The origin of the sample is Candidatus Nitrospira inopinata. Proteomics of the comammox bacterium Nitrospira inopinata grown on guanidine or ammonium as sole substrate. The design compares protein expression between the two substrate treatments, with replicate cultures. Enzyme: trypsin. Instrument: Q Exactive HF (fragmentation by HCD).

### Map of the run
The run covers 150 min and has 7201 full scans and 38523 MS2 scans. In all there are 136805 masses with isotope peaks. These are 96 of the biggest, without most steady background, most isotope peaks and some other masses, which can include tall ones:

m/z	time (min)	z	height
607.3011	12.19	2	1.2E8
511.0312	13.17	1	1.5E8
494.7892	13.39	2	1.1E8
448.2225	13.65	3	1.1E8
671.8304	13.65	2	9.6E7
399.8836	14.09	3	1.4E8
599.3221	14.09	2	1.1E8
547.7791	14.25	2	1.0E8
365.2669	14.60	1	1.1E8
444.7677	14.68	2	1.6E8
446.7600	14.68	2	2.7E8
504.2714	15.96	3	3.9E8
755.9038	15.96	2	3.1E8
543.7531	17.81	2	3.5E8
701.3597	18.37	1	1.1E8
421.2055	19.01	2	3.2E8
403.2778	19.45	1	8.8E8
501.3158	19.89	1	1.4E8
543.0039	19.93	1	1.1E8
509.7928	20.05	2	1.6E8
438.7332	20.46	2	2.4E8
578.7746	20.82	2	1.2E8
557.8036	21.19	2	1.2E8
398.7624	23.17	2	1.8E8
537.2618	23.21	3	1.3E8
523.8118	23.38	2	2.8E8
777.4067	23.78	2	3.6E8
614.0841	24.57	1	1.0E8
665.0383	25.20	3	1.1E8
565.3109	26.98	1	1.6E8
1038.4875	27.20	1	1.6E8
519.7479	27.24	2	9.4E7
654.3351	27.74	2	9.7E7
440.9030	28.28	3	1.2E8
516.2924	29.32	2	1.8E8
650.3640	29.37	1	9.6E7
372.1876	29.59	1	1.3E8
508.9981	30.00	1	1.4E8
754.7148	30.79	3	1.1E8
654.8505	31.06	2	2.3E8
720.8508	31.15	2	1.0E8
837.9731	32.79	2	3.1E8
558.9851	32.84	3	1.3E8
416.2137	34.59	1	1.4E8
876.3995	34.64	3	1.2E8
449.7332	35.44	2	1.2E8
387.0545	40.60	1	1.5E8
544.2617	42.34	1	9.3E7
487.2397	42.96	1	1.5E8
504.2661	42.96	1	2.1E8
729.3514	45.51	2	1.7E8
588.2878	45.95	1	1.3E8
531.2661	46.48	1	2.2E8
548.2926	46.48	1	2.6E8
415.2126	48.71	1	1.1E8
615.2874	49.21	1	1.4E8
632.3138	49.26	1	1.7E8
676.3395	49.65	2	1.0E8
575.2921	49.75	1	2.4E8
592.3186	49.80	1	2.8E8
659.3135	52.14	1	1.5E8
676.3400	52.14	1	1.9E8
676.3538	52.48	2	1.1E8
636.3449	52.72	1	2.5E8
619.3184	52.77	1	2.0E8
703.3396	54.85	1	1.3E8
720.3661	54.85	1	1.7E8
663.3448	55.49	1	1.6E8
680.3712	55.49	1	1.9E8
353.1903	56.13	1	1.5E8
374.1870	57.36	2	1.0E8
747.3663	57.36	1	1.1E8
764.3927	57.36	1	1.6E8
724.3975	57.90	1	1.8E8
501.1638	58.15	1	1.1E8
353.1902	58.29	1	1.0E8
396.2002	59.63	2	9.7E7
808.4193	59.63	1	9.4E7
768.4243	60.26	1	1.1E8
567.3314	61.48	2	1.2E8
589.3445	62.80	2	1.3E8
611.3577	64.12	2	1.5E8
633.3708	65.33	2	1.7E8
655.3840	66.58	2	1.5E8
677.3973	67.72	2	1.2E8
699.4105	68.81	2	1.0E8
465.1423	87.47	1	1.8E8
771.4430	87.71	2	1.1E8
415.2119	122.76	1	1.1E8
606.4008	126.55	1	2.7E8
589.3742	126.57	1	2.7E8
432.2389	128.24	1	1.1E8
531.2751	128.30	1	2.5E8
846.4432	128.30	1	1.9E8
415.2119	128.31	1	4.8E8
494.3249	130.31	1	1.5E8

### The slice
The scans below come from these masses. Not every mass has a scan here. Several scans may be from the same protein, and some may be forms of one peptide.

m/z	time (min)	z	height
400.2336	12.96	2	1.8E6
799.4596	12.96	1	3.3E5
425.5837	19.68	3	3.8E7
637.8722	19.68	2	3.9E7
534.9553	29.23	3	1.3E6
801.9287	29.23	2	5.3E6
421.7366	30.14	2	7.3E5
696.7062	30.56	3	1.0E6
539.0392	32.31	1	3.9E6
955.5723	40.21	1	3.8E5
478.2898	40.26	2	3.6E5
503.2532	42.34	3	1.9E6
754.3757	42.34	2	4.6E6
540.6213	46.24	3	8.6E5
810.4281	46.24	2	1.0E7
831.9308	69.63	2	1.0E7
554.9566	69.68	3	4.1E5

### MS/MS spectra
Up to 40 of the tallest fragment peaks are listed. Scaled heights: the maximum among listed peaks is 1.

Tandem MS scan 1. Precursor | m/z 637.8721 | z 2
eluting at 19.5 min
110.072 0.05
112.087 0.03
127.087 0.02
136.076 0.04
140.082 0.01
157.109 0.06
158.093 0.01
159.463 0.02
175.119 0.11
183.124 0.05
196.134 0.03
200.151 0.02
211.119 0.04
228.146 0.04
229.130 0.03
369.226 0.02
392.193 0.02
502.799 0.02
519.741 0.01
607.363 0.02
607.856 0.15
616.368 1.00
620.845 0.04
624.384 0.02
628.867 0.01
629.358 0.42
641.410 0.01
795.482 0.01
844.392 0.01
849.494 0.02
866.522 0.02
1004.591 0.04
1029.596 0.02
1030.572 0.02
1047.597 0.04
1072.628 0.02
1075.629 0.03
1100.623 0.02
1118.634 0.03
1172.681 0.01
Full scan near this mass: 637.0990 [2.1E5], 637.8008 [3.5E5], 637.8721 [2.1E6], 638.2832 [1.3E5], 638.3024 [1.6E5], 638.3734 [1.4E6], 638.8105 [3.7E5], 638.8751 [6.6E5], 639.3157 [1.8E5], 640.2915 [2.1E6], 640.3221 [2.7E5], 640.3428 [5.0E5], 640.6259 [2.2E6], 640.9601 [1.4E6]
Ions assigned:
175.119 y1
1047.597 y9
1118.634 y10
228.146 b2
624.384 b6
795.482 b7
866.522 b8
1100.623 b10
157.109 y1-H2O
158.093 y1-NH3
229.130 y2-NH3
392.193 y3-NH3
1030.572 y9-NH3
211.119 b2-NH3
607.363 b6-NH3
849.494 b8-NH3
200.151 a2
1072.628 a10
628.867 precursor-H2O²⁺
629.358 precursor-NH3²⁺
112.087 imm(R-NH3)
136.076 imm(Y)
Candidates, best first:
* RAPLSVK[Carbamyl]AYAR | probable, 90%

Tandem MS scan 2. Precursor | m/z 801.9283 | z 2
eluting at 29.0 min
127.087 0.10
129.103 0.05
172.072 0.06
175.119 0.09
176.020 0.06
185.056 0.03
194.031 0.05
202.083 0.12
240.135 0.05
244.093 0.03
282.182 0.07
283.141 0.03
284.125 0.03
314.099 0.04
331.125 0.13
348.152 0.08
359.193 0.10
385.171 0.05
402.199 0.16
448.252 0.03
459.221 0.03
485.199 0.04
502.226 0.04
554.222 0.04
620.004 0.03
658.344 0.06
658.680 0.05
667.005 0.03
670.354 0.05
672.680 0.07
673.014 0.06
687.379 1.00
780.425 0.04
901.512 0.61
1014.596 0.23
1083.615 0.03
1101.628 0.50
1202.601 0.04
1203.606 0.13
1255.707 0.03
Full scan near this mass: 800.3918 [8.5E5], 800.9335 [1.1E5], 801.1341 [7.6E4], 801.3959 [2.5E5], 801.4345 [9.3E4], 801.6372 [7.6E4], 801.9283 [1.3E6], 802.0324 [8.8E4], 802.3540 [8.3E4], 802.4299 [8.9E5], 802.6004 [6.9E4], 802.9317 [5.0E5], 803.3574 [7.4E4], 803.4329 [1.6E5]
Ions assigned:
175.119 y1
448.252 y4
687.379 y7
901.512 y9
1014.596 y10
1101.628 y11
202.083 b2
331.125 b3
502.226 b4
402.199 b7²⁺
670.354 y7-NH3
1083.615 y11-H2O
1255.707 y12-NH3
185.056 b2-NH3
314.099 b3-NH3
485.199 b4-NH3
240.135 internal-PAA
244.093 internal-NE
282.182 internal-IPA
Candidates, best first:
* SNEK[Carbamyl]SITIPAATTAR | probable, 90%

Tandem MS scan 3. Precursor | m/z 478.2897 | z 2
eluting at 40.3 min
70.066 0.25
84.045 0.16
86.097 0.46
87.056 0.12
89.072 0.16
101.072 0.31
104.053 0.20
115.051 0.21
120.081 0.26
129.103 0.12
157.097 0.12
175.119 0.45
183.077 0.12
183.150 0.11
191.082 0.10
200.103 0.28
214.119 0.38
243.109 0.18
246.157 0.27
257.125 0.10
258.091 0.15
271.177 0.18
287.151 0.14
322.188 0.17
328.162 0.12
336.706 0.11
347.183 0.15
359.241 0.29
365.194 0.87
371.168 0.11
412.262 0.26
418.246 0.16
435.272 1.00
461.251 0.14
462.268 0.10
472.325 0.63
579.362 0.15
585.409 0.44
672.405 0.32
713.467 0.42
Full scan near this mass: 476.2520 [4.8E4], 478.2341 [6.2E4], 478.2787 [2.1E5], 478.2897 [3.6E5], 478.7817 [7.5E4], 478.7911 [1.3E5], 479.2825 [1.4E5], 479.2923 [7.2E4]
Ions assigned:
175.119 y1
246.157 y2
359.241 y3
472.325 y4
585.409 y5
713.467 y6
115.051 b1
243.109 b2
371.168 b3
87.056 a1
84.045 imm(Q-NH3)
86.097 imm(L/I)
101.072 imm(Q)
Candidates, best first:
* [Carbamyl]-AQQILIAR | probable, 90%

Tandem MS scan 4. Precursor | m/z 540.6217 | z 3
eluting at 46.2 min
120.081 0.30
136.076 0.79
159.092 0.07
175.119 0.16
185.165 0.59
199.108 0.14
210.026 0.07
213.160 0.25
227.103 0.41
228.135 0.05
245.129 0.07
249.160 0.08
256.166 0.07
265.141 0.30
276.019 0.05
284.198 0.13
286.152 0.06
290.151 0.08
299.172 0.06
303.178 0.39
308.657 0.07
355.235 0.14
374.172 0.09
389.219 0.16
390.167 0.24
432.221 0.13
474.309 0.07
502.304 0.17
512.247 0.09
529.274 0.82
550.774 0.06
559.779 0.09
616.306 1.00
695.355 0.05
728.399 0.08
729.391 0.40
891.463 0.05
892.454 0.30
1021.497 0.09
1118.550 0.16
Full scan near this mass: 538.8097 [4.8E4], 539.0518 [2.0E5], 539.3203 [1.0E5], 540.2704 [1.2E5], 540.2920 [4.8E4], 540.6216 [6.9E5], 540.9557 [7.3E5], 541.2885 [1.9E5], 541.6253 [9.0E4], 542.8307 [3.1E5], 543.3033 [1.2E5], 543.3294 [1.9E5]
Ions assigned:
175.119 y1
303.178 y2
432.221 y3
529.274 y4
265.141 y4²⁺
616.306 y5
308.657 y5²⁺
729.391 y6
892.454 y7
1021.497 y8
1118.550 y9
559.779 y9²⁺
213.160 b2
284.198 b3
355.235 b4
502.304 b5
728.399 b7
891.463 b8
286.152 y2-NH3
512.247 y4-NH3
550.774 y9-H2O²⁺
185.165 a2
474.309 a5
199.108 internal-PE-CO
227.103 internal-PE
245.129 internal-FP
256.166 internal-IAA
290.151 internal-AAF
374.172 internal-FPE
390.167 internal-PEY
120.081 imm(F)
136.076 imm(Y)
Candidates, best first:
* VIAAFPEYLSPEQR | secure, 99%

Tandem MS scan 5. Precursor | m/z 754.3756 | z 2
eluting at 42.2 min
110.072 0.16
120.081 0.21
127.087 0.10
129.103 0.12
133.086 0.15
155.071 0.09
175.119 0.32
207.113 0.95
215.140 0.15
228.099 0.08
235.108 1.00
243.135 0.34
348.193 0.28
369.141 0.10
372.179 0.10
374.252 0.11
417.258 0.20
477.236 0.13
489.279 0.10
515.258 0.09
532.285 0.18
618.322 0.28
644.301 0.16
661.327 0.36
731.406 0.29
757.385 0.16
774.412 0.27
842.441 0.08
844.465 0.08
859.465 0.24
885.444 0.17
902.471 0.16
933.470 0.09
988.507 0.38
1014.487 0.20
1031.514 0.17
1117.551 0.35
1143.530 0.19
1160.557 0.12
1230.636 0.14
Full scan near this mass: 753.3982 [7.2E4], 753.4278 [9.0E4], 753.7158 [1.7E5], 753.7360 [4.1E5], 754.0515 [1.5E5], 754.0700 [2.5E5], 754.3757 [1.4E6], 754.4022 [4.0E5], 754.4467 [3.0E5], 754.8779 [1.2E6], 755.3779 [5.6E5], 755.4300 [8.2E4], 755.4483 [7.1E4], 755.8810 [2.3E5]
Ions assigned:
175.119 y1
417.258 y3
532.285 y4
661.327 y5
774.412 y6
902.471 y7
1031.514 y8
1160.557 y9
235.108 b2
348.193 b3
477.236 b4
515.258 y4-NH3
644.301 y5-NH3
757.385 y6-NH3
885.444 y7-NH3
1014.487 y8-NH3
1143.530 y9-NH3
207.113 a2
215.140 internal-LE-CO
243.135 internal-LE
372.179 internal-LEE
120.081 imm(F)
Candidates, best first:
* SFLEEQIEDAK[Carbamyl]R | probable, 85%
* another sequence or form | outside chance, 15%

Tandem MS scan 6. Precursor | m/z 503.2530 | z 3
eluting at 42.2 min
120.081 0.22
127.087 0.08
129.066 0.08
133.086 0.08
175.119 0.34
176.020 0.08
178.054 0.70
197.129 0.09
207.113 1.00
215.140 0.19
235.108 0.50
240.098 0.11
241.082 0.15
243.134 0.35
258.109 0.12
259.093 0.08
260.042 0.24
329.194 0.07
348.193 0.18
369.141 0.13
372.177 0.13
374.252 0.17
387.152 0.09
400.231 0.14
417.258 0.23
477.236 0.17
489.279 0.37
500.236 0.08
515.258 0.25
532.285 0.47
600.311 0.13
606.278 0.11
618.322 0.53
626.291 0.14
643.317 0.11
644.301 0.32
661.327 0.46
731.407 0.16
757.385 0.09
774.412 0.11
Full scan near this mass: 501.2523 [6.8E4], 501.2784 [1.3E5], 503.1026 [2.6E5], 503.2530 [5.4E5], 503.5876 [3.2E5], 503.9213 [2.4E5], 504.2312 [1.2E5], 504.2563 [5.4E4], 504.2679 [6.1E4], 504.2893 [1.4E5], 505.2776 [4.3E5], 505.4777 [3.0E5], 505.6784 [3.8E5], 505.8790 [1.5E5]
The same neutral mass as scan 5, in a different charge state and at about the same time. Recurring here: that scan's b2, b3, b4, y1, y3, y4, y5 and y6.
Ions assigned:
175.119 y1
417.258 y3
532.285 y4
661.327 y5
774.412 y6
235.108 b2
348.193 b3
477.236 b4
606.278 b5
329.194 y2-NH3
400.231 y3-NH3
515.258 y4-NH3
643.317 y5-H2O
644.301 y5-NH3
757.385 y6-NH3
207.113 a2
215.140 internal-LE-CO
240.098 internal-EQ-H2O
241.082 internal-EE-H2O
243.134 internal-LE
258.109 internal-EQ
259.093 internal-EE
369.141 internal-EEQ-H2O
372.177 internal-LEE
387.152 internal-EEQ
500.236 internal-LEEQ
120.081 imm(F)
Candidates, best first:
* SFLEEQIEDAK[Carbamyl]R | probable, 90%

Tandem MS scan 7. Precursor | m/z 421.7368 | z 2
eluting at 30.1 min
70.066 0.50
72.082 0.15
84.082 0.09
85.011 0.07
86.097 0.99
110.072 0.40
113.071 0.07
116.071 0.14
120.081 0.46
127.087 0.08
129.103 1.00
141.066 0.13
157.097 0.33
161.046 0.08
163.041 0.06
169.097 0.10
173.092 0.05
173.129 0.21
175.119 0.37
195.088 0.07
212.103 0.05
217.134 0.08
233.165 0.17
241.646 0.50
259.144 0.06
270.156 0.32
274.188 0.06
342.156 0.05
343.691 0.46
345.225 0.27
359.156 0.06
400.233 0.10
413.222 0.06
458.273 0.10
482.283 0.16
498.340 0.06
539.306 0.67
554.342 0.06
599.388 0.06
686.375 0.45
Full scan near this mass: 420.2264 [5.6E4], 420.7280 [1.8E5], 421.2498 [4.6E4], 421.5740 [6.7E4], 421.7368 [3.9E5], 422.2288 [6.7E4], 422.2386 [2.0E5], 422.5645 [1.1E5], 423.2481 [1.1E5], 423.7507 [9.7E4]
Ions assigned:
175.119 y1
274.188 y2
345.225 y3
482.283 y4
241.646 y4²⁺
539.306 y5
270.156 y5²⁺
686.375 y6
343.691 y6²⁺
157.097 b1
129.103 a1
413.222 precursor-NH3²⁺
195.088 internal-GH
342.156 internal-FGH
72.082 imm(V)
86.097 imm(L/I)
110.072 imm(H)
120.081 imm(F)
Candidates, best first:
* [Carbamyl]-IFGHAVR | probable, 85%
* another sequence or form | outside chance, 15%

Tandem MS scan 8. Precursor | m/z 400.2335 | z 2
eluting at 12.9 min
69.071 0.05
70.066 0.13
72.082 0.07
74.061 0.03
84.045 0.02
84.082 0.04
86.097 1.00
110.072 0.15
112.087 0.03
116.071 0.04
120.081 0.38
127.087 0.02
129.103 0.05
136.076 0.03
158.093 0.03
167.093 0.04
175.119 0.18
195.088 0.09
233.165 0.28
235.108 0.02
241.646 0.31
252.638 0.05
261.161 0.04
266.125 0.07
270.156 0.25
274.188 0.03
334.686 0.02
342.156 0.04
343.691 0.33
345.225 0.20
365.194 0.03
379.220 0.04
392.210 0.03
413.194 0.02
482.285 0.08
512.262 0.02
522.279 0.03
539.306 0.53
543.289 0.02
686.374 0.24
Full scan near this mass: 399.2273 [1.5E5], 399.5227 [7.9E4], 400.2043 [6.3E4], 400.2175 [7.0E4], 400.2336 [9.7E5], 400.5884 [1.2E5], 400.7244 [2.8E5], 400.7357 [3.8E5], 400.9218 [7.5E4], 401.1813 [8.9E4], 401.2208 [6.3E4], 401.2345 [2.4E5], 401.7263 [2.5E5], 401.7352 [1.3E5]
Against scan 7, this peptide measures about 43.01 Da lighter. Shared peaks include scan 7's y2, y3, y4, y4²⁺, y5, y5²⁺, y6 and y6²⁺.
Ions assigned:
175.119 y1
274.188 y2
345.225 y3
482.285 y4
241.646 y4²⁺
539.306 y5
270.156 y5²⁺
686.374 y6
343.691 y6²⁺
261.161 b2
158.093 y1-NH3
522.279 y5-NH3
233.165 a2
167.093 internal-GH-CO
195.088 internal-GH
266.125 internal-GHA
342.156 internal-FGH
365.194 internal-GHAV
413.194 internal-FGHA
72.082 imm(V)
86.097 imm(L/I)
110.072 imm(H)
112.087 imm(R-NH3)
120.081 imm(F)
Candidates, best first:
* IFGHAVR | secure, 99%

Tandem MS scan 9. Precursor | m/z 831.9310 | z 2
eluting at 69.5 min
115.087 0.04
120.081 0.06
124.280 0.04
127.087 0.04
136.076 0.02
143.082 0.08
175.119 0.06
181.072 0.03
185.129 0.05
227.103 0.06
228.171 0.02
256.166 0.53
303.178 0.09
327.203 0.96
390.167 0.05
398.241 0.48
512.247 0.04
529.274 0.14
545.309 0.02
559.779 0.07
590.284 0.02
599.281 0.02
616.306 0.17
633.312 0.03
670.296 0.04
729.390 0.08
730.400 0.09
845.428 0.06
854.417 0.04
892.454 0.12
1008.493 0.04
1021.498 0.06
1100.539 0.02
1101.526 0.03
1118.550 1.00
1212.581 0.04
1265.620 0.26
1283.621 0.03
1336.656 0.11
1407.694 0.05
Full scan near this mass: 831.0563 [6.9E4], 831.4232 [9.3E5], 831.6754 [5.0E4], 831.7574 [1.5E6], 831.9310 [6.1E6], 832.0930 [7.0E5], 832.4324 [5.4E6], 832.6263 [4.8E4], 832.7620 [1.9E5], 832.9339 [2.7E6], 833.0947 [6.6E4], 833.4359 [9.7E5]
Relative to scan 4, the neutral mass is about 43.00 Da heavier. The peaks in common include that scan's y2, y4, y5, y6, y7, y8, y9 and y9²⁺. Moved by the same mass: scan 4's b2 to 256.166, b3 to 327.203, b4 to 398.241, b5 to 545.309.
Ions assigned:
175.119 y1
303.178 y2
529.274 y4
616.306 y5
729.390 y6
892.454 y7
1021.498 y8
1118.550 y9
559.779 y9²⁺
1265.620 y10
633.312 y10²⁺
1336.656 y11
1407.694 y12
143.082 b1
256.166 b2
327.203 b3
398.241 b4
545.309 b5
512.247 y4-NH3
599.281 y5-NH3
1100.539 y9-H2O
1101.526 y9-NH3
115.087 a1
228.171 a2
185.129 internal-IA
227.103 internal-PE
390.167 internal-PEY
590.284 internal-PEYLS
120.081 imm(F)
136.076 imm(Y)
Candidates, best first:
* [Carbamyl]-VIAAFPEYLSPEQR | probable, 90%

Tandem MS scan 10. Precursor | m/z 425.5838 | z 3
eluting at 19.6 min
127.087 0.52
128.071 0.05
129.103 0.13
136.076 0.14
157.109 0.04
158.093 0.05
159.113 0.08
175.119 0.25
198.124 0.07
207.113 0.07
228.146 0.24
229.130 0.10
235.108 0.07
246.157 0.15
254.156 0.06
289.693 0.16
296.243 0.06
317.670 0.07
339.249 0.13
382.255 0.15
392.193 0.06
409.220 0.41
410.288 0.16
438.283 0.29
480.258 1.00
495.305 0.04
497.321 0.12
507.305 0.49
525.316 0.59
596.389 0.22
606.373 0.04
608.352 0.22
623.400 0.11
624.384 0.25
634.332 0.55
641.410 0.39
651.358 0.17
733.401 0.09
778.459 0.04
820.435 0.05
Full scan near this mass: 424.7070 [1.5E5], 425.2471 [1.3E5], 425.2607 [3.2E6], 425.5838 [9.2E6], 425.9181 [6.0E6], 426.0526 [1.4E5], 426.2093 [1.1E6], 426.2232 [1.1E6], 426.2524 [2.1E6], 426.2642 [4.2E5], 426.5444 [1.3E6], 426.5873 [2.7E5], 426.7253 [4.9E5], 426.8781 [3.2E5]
Same neutral mass as scan 1, in a different charge state and at about the same time. The peaks in common include that scan's b2, b6 and y1.
Ions assigned:
175.119 y1
246.157 y2
409.220 y3
480.258 y4
651.358 y5
228.146 b2
438.283 b4
525.316 b5
624.384 b6
157.109 y1-H2O
158.093 y1-NH3
229.130 y2-NH3
392.193 y3-NH3
634.332 y5-NH3
317.670 y5-NH3²⁺
733.401 y6-NH3
820.435 y7-NH3
507.305 b5-H2O
254.156 b5-H2O²⁺
606.373 b6-H2O
778.459 b7-NH3
410.288 a4
497.321 a5
596.389 a6
207.113 internal-AY-CO
235.108 internal-AY
136.076 imm(Y)
Candidates, best first:
* RAPLSVK[Carbamyl]AYAR | probable, 90%

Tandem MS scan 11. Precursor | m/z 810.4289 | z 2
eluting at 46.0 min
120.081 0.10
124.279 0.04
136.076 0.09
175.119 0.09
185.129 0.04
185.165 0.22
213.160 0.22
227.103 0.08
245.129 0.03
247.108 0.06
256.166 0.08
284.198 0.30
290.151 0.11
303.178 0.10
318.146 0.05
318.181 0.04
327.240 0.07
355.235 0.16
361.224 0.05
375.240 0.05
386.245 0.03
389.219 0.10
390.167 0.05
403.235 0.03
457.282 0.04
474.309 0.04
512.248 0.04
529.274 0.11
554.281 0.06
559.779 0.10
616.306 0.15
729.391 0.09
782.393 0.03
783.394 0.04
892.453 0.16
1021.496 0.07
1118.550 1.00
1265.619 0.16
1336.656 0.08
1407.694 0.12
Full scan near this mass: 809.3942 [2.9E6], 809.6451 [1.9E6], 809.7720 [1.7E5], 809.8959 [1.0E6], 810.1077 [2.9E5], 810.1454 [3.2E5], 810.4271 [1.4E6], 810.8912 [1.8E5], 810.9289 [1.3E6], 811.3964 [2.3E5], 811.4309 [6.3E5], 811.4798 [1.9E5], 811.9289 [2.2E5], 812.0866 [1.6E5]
Same neutral mass as scan 4, in a different charge state and at about the same time. Recurring here: scan 4's y2, y4, y5, y6, y7, y8, y9 and y9²⁺.
Ions assigned:
175.119 y1
303.178 y2
529.274 y4
616.306 y5
729.391 y6
892.453 y7
1021.496 y8
1118.550 y9
559.779 y9²⁺
1265.619 y10
1336.656 y11
1407.694 y12
213.160 b2
284.198 b3
355.235 b4
512.248 y4-NH3
185.165 a2
327.240 a4
185.129 internal-IA
227.103 internal-PE
245.129 internal-FP
256.166 internal-IAA
290.151 internal-AAF
390.167 internal-PEY
403.235 internal-IAAF
120.081 imm(F)
136.076 imm(Y)
Candidates, best first:
* VIAAFPEYLSPEQR | secure, 99%

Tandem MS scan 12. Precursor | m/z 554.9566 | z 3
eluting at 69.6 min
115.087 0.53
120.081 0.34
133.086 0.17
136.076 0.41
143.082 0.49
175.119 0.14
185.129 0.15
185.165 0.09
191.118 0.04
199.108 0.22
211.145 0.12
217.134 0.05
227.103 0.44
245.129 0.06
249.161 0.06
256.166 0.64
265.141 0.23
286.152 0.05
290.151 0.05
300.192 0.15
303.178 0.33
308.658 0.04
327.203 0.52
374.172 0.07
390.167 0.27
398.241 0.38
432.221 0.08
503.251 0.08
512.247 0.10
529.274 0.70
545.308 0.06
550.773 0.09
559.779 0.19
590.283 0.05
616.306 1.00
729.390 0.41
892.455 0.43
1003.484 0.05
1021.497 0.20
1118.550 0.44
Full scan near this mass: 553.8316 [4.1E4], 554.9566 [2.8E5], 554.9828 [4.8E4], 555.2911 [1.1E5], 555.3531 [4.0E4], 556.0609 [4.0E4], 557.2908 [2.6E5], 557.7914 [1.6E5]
The same neutral mass as scan 9, at another charge and at about the same time. The peaks in common include scan 9's y2, y4, y5, y6, y7, y8, y9 and y9²⁺.
Ions assigned:
175.119 y1
303.178 y2
432.221 y3
529.274 y4
265.141 y4²⁺
616.306 y5
308.658 y5²⁺
729.390 y6
892.455 y7
1021.497 y8
1118.550 y9
559.779 y9²⁺
143.082 b1
256.166 b2
327.203 b3
398.241 b4
545.308 b5
286.152 y2-NH3
512.247 y4-NH3
1003.484 y8-H2O
550.773 y9-H2O²⁺
115.087 a1
185.129 internal-IA
199.108 internal-PE-CO
217.134 internal-FP-CO
227.103 internal-PE
245.129 internal-FP
290.151 internal-AAF
374.172 internal-FPE
390.167 internal-PEY
503.251 internal-PEYL
590.283 internal-PEYLS
120.081 imm(F)
136.076 imm(Y)
Candidates, best first:
* [Carbamyl]-VIAAFPEYLSPEQR | probable, 90%

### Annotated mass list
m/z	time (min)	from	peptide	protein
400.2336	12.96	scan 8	IFGHAVR	idh
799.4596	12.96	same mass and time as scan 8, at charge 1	IFGHAVR	idh
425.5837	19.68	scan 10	RAPLSVK[Carbamyl]AYAR	idh
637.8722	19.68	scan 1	RAPLSVK[Carbamyl]AYAR	idh
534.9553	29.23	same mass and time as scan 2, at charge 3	SNEK[Carbamyl]SITIPAATTAR	idh
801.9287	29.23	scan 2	SNEK[Carbamyl]SITIPAATTAR	idh
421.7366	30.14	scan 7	[Carbamyl]-IFGHAVR	idh
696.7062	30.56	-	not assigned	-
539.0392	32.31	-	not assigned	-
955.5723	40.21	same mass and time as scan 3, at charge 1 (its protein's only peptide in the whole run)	[Carbamyl]-AQQILIAR	rpoN (rests on one peptide)
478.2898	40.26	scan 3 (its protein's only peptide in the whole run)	[Carbamyl]-AQQILIAR	rpoN (rests on one peptide)
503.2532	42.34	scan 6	SFLEEQIEDAK[Carbamyl]R	idh
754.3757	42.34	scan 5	SFLEEQIEDAK[Carbamyl]R	idh
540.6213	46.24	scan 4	VIAAFPEYLSPEQR	idh
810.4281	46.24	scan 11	VIAAFPEYLSPEQR	idh
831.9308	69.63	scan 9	[Carbamyl]-VIAAFPEYLSPEQR	idh
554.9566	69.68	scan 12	[Carbamyl]-VIAAFPEYLSPEQR	idh

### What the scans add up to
- Scans 1, 2, 4, 5, 6, 7, 8, 9, 10, 11 and 12: 5 peptides of Isocitrate dehydrogenase [NADP] (idh, A0A0S4KL79, Candidatus Nitrospira). These scans cover residues 49-62, 147-157, 184-198, 235-246 and 267-273 of its 743 residues.